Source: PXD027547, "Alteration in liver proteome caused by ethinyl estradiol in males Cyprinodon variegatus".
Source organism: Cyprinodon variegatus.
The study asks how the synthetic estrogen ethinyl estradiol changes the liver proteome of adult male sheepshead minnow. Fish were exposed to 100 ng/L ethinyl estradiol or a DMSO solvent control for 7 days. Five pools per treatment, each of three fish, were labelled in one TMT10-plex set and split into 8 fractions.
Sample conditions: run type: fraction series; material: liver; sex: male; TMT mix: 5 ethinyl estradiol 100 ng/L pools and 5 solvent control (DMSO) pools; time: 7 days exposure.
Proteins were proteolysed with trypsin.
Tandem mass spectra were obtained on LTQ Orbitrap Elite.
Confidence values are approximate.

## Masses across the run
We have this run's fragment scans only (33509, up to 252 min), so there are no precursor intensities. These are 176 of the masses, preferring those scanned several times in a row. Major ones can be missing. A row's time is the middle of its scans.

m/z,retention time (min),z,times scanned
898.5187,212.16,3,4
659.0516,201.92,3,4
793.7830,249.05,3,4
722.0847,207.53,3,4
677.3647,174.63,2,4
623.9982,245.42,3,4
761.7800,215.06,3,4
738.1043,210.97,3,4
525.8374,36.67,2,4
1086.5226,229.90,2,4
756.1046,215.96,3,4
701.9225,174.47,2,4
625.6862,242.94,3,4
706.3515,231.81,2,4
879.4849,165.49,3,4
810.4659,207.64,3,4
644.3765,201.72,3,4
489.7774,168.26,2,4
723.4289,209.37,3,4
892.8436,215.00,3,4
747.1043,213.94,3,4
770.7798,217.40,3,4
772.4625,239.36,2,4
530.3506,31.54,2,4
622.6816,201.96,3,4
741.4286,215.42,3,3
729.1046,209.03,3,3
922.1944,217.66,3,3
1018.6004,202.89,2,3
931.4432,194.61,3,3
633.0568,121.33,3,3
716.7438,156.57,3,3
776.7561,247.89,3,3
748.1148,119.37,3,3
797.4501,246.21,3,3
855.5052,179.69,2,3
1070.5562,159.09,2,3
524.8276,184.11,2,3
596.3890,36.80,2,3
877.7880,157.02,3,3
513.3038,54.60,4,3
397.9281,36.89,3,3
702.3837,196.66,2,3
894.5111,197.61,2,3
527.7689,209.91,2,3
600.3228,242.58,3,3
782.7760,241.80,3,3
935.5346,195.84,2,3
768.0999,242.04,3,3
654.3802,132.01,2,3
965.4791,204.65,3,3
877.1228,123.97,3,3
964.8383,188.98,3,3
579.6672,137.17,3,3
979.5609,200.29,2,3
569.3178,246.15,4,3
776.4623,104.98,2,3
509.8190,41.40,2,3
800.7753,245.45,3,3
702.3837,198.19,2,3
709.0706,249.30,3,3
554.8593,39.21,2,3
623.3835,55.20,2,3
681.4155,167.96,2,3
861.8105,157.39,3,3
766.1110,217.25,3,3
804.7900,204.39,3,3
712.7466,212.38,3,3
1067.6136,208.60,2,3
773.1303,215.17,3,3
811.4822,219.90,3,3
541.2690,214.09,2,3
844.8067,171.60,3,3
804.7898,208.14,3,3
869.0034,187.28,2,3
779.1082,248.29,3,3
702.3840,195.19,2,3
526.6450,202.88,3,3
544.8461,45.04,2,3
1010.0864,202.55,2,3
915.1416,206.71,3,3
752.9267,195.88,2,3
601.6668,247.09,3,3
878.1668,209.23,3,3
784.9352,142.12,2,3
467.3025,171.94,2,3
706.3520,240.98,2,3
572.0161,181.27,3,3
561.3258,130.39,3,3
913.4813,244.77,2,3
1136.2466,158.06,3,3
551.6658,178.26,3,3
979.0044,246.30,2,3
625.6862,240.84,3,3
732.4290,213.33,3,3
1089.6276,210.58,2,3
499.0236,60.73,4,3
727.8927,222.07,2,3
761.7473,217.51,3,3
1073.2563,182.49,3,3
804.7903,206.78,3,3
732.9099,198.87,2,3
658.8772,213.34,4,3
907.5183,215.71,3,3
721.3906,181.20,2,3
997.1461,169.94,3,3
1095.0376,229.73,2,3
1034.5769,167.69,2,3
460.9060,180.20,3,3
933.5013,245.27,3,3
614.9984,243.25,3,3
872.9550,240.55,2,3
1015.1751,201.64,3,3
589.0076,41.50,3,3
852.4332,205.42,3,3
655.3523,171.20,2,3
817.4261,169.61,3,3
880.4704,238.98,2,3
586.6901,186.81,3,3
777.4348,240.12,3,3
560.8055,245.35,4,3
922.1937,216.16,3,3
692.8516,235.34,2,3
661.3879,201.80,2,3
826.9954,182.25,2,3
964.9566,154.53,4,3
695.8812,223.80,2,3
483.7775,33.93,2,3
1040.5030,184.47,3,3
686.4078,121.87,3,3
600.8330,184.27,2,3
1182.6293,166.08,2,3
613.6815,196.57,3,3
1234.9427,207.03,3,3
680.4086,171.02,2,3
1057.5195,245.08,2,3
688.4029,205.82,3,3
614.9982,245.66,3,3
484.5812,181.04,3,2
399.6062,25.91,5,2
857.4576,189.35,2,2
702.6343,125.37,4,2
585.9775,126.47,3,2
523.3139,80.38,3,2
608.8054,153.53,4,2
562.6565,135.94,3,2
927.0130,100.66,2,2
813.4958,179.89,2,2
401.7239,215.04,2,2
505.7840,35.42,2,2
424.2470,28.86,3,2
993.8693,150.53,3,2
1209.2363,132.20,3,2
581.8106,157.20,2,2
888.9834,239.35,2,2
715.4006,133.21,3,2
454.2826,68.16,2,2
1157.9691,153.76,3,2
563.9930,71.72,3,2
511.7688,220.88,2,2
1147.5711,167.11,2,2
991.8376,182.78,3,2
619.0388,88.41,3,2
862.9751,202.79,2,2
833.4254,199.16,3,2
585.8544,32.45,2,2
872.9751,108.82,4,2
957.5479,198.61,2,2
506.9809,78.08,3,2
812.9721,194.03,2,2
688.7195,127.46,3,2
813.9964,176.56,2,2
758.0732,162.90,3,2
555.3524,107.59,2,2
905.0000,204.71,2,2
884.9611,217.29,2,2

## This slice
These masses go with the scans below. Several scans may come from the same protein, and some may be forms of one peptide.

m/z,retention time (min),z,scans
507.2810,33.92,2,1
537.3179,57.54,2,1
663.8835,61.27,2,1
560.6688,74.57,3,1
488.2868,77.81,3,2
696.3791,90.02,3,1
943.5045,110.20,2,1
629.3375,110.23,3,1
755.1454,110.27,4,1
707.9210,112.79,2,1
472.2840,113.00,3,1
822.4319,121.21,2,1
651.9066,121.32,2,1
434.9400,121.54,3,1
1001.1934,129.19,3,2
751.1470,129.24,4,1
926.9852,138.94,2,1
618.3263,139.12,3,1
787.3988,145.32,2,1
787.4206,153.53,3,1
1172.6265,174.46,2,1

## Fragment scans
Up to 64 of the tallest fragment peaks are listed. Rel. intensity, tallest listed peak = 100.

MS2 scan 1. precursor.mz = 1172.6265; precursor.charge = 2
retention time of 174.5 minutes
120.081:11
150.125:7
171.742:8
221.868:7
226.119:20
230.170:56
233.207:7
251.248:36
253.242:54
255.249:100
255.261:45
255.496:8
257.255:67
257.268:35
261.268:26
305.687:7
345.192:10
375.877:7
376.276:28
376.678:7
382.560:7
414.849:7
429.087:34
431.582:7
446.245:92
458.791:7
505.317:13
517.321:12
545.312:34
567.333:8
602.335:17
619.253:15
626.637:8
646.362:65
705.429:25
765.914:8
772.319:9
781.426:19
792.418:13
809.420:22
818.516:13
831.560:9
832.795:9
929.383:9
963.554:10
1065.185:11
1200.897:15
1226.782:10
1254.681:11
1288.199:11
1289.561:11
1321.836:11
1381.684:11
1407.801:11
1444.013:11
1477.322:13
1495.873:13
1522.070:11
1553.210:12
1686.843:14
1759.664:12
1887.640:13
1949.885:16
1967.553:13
Proposed peptide: (+229.16)-TDVTYPAGFMDVISIEK(+229.16)
ID confidence: 99%
Annotated peaks: 376.28: y1; 505.32: y2; 705.43: y4; 818.52: y5; 446.25: b2; 545.31: b3; 646.36: b4; 809.42: b5; 517.32: a3; 781.43: a5; 226.12: internal PAG; 619.25: internal PAGFMD; 120.08: imm F; 230.17: cleaved tag

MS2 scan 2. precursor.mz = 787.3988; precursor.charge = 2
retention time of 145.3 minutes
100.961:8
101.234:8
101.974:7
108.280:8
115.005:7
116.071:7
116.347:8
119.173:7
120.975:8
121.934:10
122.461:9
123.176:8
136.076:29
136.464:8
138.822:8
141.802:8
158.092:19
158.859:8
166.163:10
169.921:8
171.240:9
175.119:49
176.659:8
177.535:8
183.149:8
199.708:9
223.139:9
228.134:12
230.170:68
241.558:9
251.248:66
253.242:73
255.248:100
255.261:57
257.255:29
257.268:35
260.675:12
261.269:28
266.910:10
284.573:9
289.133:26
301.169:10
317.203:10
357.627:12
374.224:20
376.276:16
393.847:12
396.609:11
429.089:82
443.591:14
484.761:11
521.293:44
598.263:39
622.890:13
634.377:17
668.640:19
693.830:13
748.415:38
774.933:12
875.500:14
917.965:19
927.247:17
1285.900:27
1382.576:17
Proposed peptide: (+229.16)-SGFLNIDEYMR
ID confidence: 99%
Annotated peaks: 175.12: y1; 598.26: y4; 317.20: b1; 374.22: b2; 521.29: b3; 634.38: b4; 748.42: b5; 158.09: y1-NH3; 289.13: y2-NH3; 136.08: imm Y; 230.17: cleaved tag

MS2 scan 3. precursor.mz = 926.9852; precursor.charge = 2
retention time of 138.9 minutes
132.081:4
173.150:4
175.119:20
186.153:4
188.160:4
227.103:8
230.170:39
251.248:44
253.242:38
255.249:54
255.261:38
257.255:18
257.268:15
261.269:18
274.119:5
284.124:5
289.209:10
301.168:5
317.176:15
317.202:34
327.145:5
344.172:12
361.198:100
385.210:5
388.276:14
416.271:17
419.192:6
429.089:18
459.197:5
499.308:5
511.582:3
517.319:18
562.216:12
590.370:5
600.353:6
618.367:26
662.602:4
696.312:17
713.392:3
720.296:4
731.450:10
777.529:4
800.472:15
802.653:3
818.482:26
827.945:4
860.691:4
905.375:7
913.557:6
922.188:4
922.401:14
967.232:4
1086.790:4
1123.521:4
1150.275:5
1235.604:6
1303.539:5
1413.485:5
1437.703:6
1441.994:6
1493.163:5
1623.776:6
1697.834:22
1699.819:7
Proposed peptide: (+229.16)-SVTTISIPEGYDWR
ID confidence: 99%
Annotated peaks: 175.12: y1; 361.20: y2; 696.31: y5; 922.40: y7; 1235.60: y10; 1437.70: y12; 317.20: b1; 416.27: b2; 517.32: b3; 618.37: b4; 731.45: b5; 818.48: b6; 344.17: y2-NH3; 459.20: y3-NH3; 905.38: y7-NH3; 499.31: b3-H2O; 600.35: b4-H2O; 800.47: b6-H2O; 913.56: b7-H2O; 289.21: a1; 388.28: a2; 590.37: a4; 227.10: internal PE; 284.12: internal PEG; 562.22: internal PEGYD; 230.17: cleaved tag

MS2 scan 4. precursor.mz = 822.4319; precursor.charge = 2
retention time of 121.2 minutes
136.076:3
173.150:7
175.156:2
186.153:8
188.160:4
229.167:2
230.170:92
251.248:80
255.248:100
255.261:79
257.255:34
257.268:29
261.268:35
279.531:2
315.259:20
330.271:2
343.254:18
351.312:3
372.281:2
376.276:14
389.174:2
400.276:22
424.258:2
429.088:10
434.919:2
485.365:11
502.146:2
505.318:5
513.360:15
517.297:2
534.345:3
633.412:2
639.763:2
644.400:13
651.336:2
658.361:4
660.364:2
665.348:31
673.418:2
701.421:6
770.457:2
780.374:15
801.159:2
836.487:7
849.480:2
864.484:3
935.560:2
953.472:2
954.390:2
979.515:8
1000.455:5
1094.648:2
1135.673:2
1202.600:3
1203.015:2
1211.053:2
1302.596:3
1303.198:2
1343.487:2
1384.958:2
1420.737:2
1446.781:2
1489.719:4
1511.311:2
Proposed peptide: (+229.16)-IGLMGYN(+0.98)C(+57.02)EK(+229.16)
ID confidence: 99%
Annotated peaks: 376.28: y1; 505.32: y2; 665.35: y3; 780.37: y4; 1000.46: y6; 343.25: b1; 400.28: b2; 513.36: b3; 644.40: b4; 701.42: b5; 864.48: b6; 979.52: b7; 315.26: a1; 372.28: a2; 485.37: a3; 836.49: a6; 136.08: imm Y; 230.17: cleaved tag

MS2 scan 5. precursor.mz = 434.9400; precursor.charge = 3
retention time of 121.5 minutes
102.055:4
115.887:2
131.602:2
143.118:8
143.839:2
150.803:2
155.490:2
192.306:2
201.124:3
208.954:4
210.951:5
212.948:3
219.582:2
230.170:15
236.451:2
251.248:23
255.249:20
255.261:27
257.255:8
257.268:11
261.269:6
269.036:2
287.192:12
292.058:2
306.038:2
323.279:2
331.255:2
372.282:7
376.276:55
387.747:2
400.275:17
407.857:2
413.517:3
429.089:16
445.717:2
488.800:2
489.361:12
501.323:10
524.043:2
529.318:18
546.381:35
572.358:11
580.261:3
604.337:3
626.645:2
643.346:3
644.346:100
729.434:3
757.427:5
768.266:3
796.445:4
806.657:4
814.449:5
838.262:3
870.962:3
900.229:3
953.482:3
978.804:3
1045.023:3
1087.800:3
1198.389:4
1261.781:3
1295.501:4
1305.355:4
Proposed peptide: (+229.16)-GLEDLGLK(+229.16)
ID confidence: 99%
Annotated peaks: 376.28: y1; 489.36: y2; 546.38: y3; 387.75: y5^2; 287.19: b1; 400.28: b2; 529.32: b3; 644.35: b4; 757.43: b5; 814.45: b6; 796.45: b6-H2O; 372.28: a2; 501.32: a3; 729.43: a5; 102.06: imm E; 230.17: cleaved tag

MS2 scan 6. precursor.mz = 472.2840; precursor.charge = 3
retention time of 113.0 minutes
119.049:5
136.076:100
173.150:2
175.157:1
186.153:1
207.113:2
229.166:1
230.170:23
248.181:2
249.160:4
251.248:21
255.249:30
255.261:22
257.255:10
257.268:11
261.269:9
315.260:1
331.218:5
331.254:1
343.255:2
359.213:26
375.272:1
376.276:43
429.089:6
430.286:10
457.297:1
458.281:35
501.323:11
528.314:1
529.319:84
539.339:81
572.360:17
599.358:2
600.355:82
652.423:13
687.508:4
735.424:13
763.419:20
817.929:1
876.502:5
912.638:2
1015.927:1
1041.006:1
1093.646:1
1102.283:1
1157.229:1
Proposed peptide: (+229.16)-EVAAYLYK(+229.16)
ID confidence: 99%
Annotated peaks: 376.28: y1; 539.34: y2; 652.42: y3; 359.21: b1; 458.28: b2; 529.32: b3; 600.36: b4; 763.42: b5; 876.50: b6; 331.22: a1; 430.29: a2; 501.32: a3; 572.36: a4; 735.42: a5; 136.08: imm Y; 230.17: cleaved tag

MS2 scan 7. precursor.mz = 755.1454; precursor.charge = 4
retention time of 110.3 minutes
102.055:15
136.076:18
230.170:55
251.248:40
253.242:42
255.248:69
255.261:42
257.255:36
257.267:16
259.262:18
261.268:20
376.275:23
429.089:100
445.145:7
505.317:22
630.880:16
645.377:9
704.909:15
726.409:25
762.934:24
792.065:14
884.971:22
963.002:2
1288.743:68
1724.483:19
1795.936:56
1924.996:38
Proposed peptide: (+229.16)-MVK(+229.16)PPGGYYTNEEIEQAM(+15.99)EK(+229.16)
ID confidence: 90%
Annotated peaks: 376.28: y1; 505.32: y2; 1288.74: b8; 726.41: b9^2; 1795.94: b12; 1925.00: b13; 963.00: b13^2; 102.06: imm E; 136.08: imm Y; 230.17: cleaved tag

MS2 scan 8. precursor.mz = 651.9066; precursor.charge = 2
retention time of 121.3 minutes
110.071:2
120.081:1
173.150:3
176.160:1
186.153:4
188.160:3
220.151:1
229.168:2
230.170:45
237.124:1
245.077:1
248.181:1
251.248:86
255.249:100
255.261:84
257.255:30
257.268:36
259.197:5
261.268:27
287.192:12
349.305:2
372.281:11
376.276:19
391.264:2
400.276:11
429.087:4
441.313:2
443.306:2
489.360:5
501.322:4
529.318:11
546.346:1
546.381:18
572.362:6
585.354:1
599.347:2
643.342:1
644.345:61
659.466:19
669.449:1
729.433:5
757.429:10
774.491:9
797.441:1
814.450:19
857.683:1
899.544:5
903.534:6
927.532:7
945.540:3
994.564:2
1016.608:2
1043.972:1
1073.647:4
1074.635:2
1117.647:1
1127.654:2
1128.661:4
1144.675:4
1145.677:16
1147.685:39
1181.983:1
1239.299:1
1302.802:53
Same neutral mass as scan 5, at another charge and at about the same time. The peaks in common include scan 5's b2, b3, b4, b5, b6, y1, y2 and y3.
Proposed peptide: (+229.16)-GLEDLGLK(+229.16)
ID confidence: 99%
Annotated peaks: 376.28: y1; 489.36: y2; 546.38: y3; 659.47: y4; 774.49: y5; 903.53: y6; 287.19: b1; 400.28: b2; 529.32: b3; 644.35: b4; 757.43: b5; 814.45: b6; 927.53: b7; 259.20: a1; 372.28: a2; 501.32: a3; 729.43: a5; 899.54: a7; 1302.80: prec; 230.17: cleaved tag

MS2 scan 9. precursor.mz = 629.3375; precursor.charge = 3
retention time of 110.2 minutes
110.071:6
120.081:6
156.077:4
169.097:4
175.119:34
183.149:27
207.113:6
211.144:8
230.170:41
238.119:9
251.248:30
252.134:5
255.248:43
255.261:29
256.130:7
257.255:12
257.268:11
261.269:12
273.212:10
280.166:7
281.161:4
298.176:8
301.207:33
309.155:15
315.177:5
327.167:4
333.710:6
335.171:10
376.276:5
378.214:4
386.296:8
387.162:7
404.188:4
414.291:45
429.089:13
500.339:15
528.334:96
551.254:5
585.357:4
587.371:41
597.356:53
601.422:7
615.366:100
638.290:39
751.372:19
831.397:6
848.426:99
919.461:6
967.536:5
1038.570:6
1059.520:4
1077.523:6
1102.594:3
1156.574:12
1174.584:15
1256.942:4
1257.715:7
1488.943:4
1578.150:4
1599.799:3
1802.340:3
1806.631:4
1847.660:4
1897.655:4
Proposed peptide: (+229.16)-ALNSPPGTAPISFNDR
ID confidence: 99%
Annotated peaks: 175.12: y1; 404.19: y3; 551.25: y4; 638.29: y5; 751.37: y6; 848.43: y7; 919.46: y8; 1077.52: y10; 1174.58: y11; 301.21: b1; 414.29: b2; 528.33: b3; 615.37: b4; 967.54: b8; 1038.57: b9; 387.16: y3-NH3; 831.40: y7-NH3; 1059.52: y10-H2O; 1156.57: y11-H2O; 597.36: b4-H2O; 273.21: a1; 386.30: a2; 500.34: a3; 587.37: a4; 169.10: internal AP; 183.15: internal PI-CO; 211.14: internal PI; 238.12: internal PGT-H2O; 252.13: internal PPG; 256.13: internal PGT; 280.17: internal PIS-H2O; 298.18: internal PIS; 327.17: internal PGTA; 120.08: imm F; 230.17: cleaved tag

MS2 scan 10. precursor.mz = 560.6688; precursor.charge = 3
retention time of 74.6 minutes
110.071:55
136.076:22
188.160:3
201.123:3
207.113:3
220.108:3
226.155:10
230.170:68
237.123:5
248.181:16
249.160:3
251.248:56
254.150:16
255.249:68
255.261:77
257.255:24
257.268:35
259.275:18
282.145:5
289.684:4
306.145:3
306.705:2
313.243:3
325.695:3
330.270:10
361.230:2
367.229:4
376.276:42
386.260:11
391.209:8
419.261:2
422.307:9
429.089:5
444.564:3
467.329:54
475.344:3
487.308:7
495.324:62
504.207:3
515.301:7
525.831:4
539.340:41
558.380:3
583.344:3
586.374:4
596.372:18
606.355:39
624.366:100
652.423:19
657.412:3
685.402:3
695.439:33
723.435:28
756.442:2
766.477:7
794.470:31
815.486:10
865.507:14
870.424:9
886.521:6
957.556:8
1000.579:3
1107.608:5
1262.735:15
Compared with scan 6, this peptide measures about 265.15 Da heavier. Recurring here: that scan's y1, y2 and y3. Shifted by that mass: scan 6's b1 to 624.37 (b3 here), b2 to 723.44 (b4 here), b3 to 794.47 (b5 here), b4 to 865.51 (b6 here).
Proposed peptide: HK(+229.16)EVAAYLYK(+229.16)
ID confidence: 99%
Annotated peaks: 376.28: y1; 539.34: y2; 652.42: y3; 815.49: y4; 886.52: y5; 957.56: y6; 495.32: b2; 624.37: b3; 723.44: b4; 794.47: b5; 865.51: b6; 606.36: b3-H2O; 467.33: a2; 596.37: a3; 695.44: a4; 766.48: a5; 306.15: internal AAY; 487.31: internal K(+229.16)E; 586.37: internal K(+229.16)EV; 657.41: internal K(+229.16)EVA; 110.07: imm H; 136.08: imm Y; 230.17: cleaved tag

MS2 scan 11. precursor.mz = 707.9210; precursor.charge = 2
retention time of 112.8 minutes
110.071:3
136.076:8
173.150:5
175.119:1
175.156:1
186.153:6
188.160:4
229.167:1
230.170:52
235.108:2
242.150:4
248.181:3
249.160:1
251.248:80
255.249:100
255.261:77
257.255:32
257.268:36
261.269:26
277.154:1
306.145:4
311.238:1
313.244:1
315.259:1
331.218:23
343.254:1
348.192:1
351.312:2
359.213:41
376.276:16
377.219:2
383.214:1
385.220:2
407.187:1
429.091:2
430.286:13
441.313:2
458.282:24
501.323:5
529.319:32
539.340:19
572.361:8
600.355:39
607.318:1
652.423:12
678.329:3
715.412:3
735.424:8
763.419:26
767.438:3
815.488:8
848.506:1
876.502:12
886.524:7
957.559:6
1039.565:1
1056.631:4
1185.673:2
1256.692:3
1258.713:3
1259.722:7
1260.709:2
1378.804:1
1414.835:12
Same neutral mass as scan 6, in a different charge state and at about the same time. Recurring here: that scan's b2, b3, b4, b5, b6, y1, y2 and y3.
Proposed peptide: (+229.16)-EVAAYLYK(+229.16)
ID confidence: 99%
Annotated peaks: 376.28: y1; 539.34: y2; 652.42: y3; 815.49: y4; 886.52: y5; 957.56: y6; 1056.63: y7; 359.21: b1; 458.28: b2; 529.32: b3; 600.36: b4; 763.42: b5; 876.50: b6; 1039.57: b7; 331.22: a1; 430.29: a2; 501.32: a3; 572.36: a4; 735.42: a5; 848.51: a6; 1414.84: prec; 242.15: internal VAA; 306.15: internal AAY; 348.19: internal AYL; 136.08: imm Y; 230.17: cleaved tag

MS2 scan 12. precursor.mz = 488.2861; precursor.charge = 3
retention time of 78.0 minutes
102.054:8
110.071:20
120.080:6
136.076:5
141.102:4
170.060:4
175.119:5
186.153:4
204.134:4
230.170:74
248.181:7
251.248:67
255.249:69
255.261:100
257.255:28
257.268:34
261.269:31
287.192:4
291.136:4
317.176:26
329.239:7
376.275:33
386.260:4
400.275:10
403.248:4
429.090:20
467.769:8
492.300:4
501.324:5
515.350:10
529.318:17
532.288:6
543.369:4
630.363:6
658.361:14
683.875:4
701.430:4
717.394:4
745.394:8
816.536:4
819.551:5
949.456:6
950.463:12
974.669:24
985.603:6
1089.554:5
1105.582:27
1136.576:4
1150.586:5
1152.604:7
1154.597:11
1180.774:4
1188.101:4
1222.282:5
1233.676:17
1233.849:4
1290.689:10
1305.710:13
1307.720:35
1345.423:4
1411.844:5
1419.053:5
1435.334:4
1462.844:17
Proposed peptide: (+229.16)-GLEESWRK(+229.16)
ID confidence: 90%
Annotated peaks: 376.28: y1; 403.25: y4^2; 467.77: y5^2; 532.29: y6^2; 287.19: b1; 400.28: b2; 529.32: b3; 658.36: b4; 745.39: b5; 515.35: y2-NH3; 701.43: y3-NH3; 501.32: a3; 630.36: a4; 717.39: a5; 1462.84: prec; 102.05: imm E; 230.17: cleaved tag

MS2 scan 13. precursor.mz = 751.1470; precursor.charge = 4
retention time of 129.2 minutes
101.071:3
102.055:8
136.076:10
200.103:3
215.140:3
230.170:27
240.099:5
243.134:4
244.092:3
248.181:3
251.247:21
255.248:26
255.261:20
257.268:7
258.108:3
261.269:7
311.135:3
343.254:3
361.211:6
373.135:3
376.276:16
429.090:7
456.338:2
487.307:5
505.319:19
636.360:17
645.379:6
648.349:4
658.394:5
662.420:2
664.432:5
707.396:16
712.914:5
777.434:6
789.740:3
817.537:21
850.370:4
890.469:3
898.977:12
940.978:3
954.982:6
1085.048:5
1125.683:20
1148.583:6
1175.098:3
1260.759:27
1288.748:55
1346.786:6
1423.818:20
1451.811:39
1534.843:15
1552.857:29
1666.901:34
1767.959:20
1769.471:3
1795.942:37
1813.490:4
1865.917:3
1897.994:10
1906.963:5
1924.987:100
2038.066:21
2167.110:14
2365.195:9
Against scan 7, the neutral mass is about 15.99 Da lighter. Recurring here: that scan's b8, b12, b13, y1 and y2.
Proposed peptide: (+229.16)-MVK(+229.16)PPGGYYTNEEIEQAMEK(+229.16)
ID confidence: 99%
Annotated peaks: 376.28: y1; 505.32: y2; 636.36: y3; 707.40: y4; 361.21: b1; 817.54: b3; 1125.68: b7; 1288.75: b8; 1451.81: b9; 1552.86: b10; 1666.90: b11; 1795.94: b12; 1924.99: b13; 2038.07: b14; 2167.11: b15; 487.31: y2-H2O; 1534.84: b10-H2O; 1906.96: b13-H2O; 1175.10: b17-NH3^2; 1260.76: a8; 1423.82: a9; 1767.96: a12; 200.10: internal QA; 215.14: internal EI-CO; 240.10: internal EQ-H2O; 243.13: internal EI; 244.09: internal NE; 258.11: internal EQ; 373.14: internal NEE; 101.07: imm Q; 102.06: imm E; 136.08: imm Y; 230.17: cleaved tag

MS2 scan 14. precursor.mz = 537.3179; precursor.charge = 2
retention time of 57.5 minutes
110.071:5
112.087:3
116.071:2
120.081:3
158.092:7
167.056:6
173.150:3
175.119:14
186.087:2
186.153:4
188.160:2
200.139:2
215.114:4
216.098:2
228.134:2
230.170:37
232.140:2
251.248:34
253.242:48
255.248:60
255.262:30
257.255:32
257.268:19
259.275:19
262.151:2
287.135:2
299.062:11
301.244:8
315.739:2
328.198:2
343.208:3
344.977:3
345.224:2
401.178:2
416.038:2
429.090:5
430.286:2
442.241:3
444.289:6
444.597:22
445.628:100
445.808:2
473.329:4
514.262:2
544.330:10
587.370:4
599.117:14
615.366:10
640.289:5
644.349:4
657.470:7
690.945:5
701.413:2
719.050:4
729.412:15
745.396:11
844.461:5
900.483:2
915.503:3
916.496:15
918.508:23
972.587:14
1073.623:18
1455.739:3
Proposed peptide: (+229.16)-VTGGANLGR
ID confidence: 90%
Annotated peaks: 175.12: y1; 232.14: y2; 345.22: y3; 644.35: y7; 745.40: y8; 430.29: b2; 544.33: b4; 615.37: b5; 729.41: b6; 158.09: y1-NH3; 215.11: y2-NH3; 328.20: y3-NH3; 442.24: y4-NH3; 301.24: a1; 587.37: a5; 701.41: a6; 1073.62: prec; 112.09: imm R-NH3; 230.17: cleaved tag

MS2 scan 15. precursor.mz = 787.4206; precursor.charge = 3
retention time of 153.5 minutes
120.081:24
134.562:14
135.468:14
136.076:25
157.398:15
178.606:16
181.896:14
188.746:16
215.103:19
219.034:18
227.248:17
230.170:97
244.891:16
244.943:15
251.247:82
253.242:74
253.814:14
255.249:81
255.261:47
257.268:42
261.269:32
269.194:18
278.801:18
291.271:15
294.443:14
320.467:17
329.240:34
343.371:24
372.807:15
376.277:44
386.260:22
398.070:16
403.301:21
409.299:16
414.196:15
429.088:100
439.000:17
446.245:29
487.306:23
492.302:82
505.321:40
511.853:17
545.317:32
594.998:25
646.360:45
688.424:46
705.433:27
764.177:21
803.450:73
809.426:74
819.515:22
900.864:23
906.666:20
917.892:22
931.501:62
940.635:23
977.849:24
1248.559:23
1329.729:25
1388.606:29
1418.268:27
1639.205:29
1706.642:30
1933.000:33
Compared with scan 1, the neutral mass is about 16.00 Da heavier. The peaks in common include scan 1's b2, b3, b4, b5, y1, y2 and y4.
Proposed peptide: (+229.16)-TDVTYPAGFM(+15.99)DVISIEK(+229.16)
ID confidence: 90%
Annotated peaks: 376.28: y1; 505.32: y2; 705.43: y4; 446.25: b2; 545.32: b3; 646.36: b4; 809.43: b5; 487.31: y2-H2O; 120.08: imm F; 136.08: imm Y; 230.17: cleaved tag

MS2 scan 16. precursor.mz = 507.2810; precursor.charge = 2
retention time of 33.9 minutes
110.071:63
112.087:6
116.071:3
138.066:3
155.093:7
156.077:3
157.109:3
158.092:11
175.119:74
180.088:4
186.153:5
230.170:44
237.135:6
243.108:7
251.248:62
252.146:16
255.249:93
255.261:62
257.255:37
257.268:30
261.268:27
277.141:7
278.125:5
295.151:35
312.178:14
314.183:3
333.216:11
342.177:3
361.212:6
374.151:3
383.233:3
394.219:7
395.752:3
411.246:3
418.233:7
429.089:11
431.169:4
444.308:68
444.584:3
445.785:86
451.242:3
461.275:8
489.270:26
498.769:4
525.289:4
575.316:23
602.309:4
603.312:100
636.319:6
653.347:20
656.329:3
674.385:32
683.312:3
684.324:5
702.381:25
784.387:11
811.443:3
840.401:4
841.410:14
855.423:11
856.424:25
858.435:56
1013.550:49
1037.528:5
Proposed peptide: (+229.16)-MGANVHR
ID confidence: 99%
Annotated peaks: 175.12: y1; 312.18: y2; 411.25: y3; 525.29: y4; 653.35: y6; 361.21: b1; 418.23: b2; 489.27: b3; 603.31: b4; 702.38: b5; 157.11: y1-H2O; 158.09: y1-NH3; 295.15: y2-NH3; 394.22: y3-NH3; 636.32: y6-NH3; 333.22: a1; 461.28: a3; 575.32: a4; 674.39: a5; 498.77: prec-NH3^2; 1013.55: prec; 243.11: internal GAN; 342.18: internal GANV; 110.07: imm H; 112.09: imm R-NH3; 230.17: cleaved tag

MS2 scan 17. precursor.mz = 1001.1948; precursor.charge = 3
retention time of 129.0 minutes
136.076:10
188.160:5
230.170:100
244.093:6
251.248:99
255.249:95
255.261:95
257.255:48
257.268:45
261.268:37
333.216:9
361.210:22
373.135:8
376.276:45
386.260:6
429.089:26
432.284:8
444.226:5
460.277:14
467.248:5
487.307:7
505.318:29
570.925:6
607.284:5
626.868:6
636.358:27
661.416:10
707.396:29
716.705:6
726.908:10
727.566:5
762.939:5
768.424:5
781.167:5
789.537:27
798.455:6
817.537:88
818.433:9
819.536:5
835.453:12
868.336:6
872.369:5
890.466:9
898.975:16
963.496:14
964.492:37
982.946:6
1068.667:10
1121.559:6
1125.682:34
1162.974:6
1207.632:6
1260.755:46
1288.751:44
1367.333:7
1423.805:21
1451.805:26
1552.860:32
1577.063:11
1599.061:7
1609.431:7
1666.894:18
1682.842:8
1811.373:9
Same neutral mass as scan 13, at another charge and at about the same time. Shared peaks include scan 13's b8, b9, b10, b11, y1, y2, y3 and y4.
Proposed peptide: (+229.16)-MVK(+229.16)PPGGYYTNEEIEQAMEK(+229.16)
ID confidence: 99%
Annotated peaks: 376.28: y1; 505.32: y2; 636.36: y3; 707.40: y4; 835.45: y5; 964.49: y6; 361.21: b1; 460.28: b2; 817.54: b3; 1068.67: b6; 1125.68: b7; 1288.75: b8; 1451.81: b9; 1552.86: b10; 1666.89: b11; 487.31: y2-H2O; 818.43: y5-NH3; 768.42: b10-NH3^2; 333.22: a1; 432.28: a2; 789.54: a3; 1260.76: a8; 373.14: internal NEE; 136.08: imm Y; 230.17: cleaved tag

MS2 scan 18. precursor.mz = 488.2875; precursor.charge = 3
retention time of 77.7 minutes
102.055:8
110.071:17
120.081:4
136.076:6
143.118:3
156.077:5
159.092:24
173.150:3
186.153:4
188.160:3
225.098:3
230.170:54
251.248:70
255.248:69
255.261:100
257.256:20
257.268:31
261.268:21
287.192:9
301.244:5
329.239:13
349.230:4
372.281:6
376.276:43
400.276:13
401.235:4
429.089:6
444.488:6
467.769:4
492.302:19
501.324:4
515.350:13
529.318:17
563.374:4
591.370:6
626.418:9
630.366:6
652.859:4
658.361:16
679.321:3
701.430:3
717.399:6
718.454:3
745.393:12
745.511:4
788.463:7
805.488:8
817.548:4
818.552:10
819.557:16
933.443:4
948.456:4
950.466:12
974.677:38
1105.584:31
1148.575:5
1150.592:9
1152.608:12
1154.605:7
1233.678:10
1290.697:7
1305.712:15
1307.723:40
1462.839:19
The same precursor as scan 12 and at about the same time. The peaks in common include that scan's b1, b2, b3, b4, b5, y1 and y5^2.
Proposed peptide: (+229.16)-GLEESWRK(+229.16)
ID confidence: 99%
Annotated peaks: 376.28: y1; 718.45: y3; 805.49: y4; 467.77: y5^2; 287.19: b1; 400.28: b2; 529.32: b3; 658.36: b4; 745.39: b5; 515.35: y2-NH3; 701.43: y3-NH3; 788.46: y4-NH3; 372.28: a2; 501.32: a3; 630.37: a4; 717.40: a5; 1462.84: prec; 102.06: imm E; 159.09: imm W; 230.17: cleaved tag

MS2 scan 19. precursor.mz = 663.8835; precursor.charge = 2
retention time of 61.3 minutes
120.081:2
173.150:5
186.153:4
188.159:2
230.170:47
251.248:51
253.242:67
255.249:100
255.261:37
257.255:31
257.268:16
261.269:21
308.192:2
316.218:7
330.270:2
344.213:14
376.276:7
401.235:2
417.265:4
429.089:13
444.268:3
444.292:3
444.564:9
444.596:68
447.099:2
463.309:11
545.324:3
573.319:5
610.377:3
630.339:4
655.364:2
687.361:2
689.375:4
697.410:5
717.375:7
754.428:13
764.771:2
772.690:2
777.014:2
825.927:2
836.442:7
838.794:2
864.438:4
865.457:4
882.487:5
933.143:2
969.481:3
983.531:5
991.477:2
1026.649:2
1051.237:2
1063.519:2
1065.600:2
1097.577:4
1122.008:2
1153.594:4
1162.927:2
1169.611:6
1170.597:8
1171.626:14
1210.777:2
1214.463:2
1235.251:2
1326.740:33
Proposed peptide: (+229.16)-NTNASHPK(+229.16)
ID confidence: 90%
Annotated peaks: 376.28: y1; 610.38: y3; 697.41: y4; 882.49: y6; 983.53: y7; 344.21: b1; 630.34: b4; 717.38: b5; 865.46: y6-NH3; 316.22: a1; 417.27: a2; 689.38: a5; 655.36: prec-NH3^2; 1326.74: prec; 230.17: cleaved tag

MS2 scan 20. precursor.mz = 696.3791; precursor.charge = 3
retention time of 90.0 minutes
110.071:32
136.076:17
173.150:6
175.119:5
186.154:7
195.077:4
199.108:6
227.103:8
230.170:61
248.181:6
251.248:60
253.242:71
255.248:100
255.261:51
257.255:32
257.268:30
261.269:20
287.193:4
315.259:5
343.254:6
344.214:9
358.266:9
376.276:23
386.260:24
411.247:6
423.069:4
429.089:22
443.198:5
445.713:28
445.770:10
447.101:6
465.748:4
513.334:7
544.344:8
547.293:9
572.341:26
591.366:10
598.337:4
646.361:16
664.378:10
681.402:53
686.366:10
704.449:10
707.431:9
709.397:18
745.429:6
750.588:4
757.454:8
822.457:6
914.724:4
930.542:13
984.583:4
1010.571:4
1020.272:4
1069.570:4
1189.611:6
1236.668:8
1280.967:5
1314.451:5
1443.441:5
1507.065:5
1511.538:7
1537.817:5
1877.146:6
Proposed peptide: (+229.16)-GVWHYGNNPELNTK(+229.16)
ID confidence: 90%
Annotated peaks: 376.28: y1; 591.37: y3; 704.45: y4; 930.54: y6; 287.19: b1; 386.26: b2; 572.34: b3; 709.40: b4; 344.21: y4-NH3^2; 358.27: a2; 544.34: a3; 681.40: a4; 110.07: imm H; 136.08: imm Y; 230.17: cleaved tag

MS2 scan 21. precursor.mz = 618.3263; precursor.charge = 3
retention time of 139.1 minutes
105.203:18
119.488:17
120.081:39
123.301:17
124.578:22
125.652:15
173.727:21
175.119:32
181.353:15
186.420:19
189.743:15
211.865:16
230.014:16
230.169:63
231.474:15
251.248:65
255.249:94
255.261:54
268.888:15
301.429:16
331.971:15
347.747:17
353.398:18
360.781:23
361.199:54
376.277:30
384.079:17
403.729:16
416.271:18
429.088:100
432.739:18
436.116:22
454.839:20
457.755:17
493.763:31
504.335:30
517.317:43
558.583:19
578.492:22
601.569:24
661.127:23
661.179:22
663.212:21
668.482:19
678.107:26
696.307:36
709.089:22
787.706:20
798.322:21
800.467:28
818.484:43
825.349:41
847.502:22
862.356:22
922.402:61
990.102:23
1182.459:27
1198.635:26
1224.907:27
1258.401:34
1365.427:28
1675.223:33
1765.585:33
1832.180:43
Same neutral mass as scan 3, at another charge and at about the same time. Shared peaks include scan 3's b2, b3, b6, y1, y2, y5 and y7.
Proposed peptide: (+229.16)-SVTTISIPEGYDWR
ID confidence: 99%
Annotated peaks: 175.12: y1; 361.20: y2; 696.31: y5; 825.35: y6; 922.40: y7; 416.27: b2; 517.32: b3; 818.48: b6; 800.47: b6-H2O; 230.17: cleaved tag

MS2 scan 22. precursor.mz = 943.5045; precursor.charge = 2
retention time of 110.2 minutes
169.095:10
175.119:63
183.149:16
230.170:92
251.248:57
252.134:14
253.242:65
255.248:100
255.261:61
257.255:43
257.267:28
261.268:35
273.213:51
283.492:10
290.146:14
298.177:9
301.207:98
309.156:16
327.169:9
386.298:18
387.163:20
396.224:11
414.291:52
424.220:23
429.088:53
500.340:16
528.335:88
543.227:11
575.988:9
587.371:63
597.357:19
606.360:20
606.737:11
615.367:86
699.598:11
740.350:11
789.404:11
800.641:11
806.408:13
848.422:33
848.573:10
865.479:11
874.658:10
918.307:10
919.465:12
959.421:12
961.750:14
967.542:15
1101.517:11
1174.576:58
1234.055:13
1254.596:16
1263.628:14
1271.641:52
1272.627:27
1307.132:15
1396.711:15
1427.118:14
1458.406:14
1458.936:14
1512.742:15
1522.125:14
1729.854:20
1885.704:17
The same neutral mass as scan 9, in a different charge state and at about the same time. Shared peaks include that scan's b2, b3, b4, b8, y1, y7, y8 and y11.
Proposed peptide: (+229.16)-ALNSPPGTAPISFNDR
ID confidence: 99%
Annotated peaks: 175.12: y1; 290.15: y2; 848.42: y7; 919.47: y8; 1174.58: y11; 1271.64: y12; 301.21: b1; 414.29: b2; 528.34: b3; 615.37: b4; 967.54: b8; 387.16: y3-NH3; 597.36: b4-H2O; 273.21: a1; 386.30: a2; 500.34: a3; 587.37: a4; 252.13: internal PPG; 298.18: internal PIS; 327.17: internal PGTA; 424.22: internal PPGTA; 230.17: cleaved tag

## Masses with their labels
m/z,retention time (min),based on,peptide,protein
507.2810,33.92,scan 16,(+229.16)-MGANVHR,Alanine--glyoxylate aminotransferase (A0A3Q2FHK7)
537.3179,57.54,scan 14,(+229.16)-VTGGANLGR,40S ribosomal protein S4 (A0A3Q2CY09)
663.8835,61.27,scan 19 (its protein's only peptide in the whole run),(+229.16)-NTNASHPK(+229.16),SH3GL interacting endocytic adaptor 1a (A0A3Q2CU84) (rests on one peptide)
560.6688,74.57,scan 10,HK(+229.16)EVAAYLYK(+229.16),Alanine--glyoxylate aminotransferase (A0A3Q2FHK7)
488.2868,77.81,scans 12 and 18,(+229.16)-GLEESWRK(+229.16),Alanine--glyoxylate aminotransferase (A0A3Q2FHK7)
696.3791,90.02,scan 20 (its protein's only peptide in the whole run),(+229.16)-GVWHYGNNPELNTK(+229.16),CWF19-like protein 1 (A0A3Q2DSM3) (rests on one peptide)
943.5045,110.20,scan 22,(+229.16)-ALNSPPGTAPISFNDR,Alanine--glyoxylate aminotransferase (A0A3Q2FHK7)
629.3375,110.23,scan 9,(+229.16)-ALNSPPGTAPISFNDR,Alanine--glyoxylate aminotransferase (A0A3Q2FHK7)
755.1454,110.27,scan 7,(+229.16)-MVK(+229.16)PPGGYYTNEEIEQAM(+15.99)EK(+229.16),Alanine--glyoxylate aminotransferase (A0A3Q2FHK7)
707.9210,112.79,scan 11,(+229.16)-EVAAYLYK(+229.16),Alanine--glyoxylate aminotransferase (A0A3Q2FHK7)
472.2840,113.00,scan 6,(+229.16)-EVAAYLYK(+229.16),Alanine--glyoxylate aminotransferase (A0A3Q2FHK7)
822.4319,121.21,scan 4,(+229.16)-IGLMGYN(+0.98)C(+57.02)EK(+229.16),Alanine--glyoxylate aminotransferase (A0A3Q2FHK7)
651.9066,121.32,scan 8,(+229.16)-GLEDLGLK(+229.16),Alanine--glyoxylate aminotransferase (A0A3Q2FHK7)
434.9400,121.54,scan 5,(+229.16)-GLEDLGLK(+229.16),Alanine--glyoxylate aminotransferase (A0A3Q2FHK7)
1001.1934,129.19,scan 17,(+229.16)-MVK(+229.16)PPGGYYTNEEIEQAMEK(+229.16),Alanine--glyoxylate aminotransferase (A0A3Q2FHK7)
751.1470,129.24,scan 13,(+229.16)-MVK(+229.16)PPGGYYTNEEIEQAMEK(+229.16),Alanine--glyoxylate aminotransferase (A0A3Q2FHK7)
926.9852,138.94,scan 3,(+229.16)-SVTTISIPEGYDWR,Alanine--glyoxylate aminotransferase (A0A3Q2FHK7)
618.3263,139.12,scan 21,(+229.16)-SVTTISIPEGYDWR,Alanine--glyoxylate aminotransferase (A0A3Q2FHK7)
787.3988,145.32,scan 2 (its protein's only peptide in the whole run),(+229.16)-SGFLNIDEYMR,Protein phosphatase 1B (A0A3Q2DV21) (rests on one peptide)
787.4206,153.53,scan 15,(+229.16)-TDVTYPAGFM(+15.99)DVISIEK(+229.16),40S ribosomal protein S4 (A0A3Q2CY09)
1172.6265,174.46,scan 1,(+229.16)-TDVTYPAGFMDVISIEK(+229.16),40S ribosomal protein S4 (A0A3Q2CY09)

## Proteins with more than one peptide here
- Scans 1, 14 and 15: 2 peptides of 40S ribosomal protein S4 (A0A3Q2CY09). These scans cover residues 78-94 and 183-191 of its 263 residues.
- Scans 3, 4, 5, 6, 7, 8, 9, 10, 11, 12, 13, 16, 17, 18, 21 and 22: 9 peptides of Alanine--glyoxylate aminotransferase (A0A3Q2FHK7). These scans cover residues 155-181, 246-261, 320-345, 357-370 and 398-407 of its 429 residues.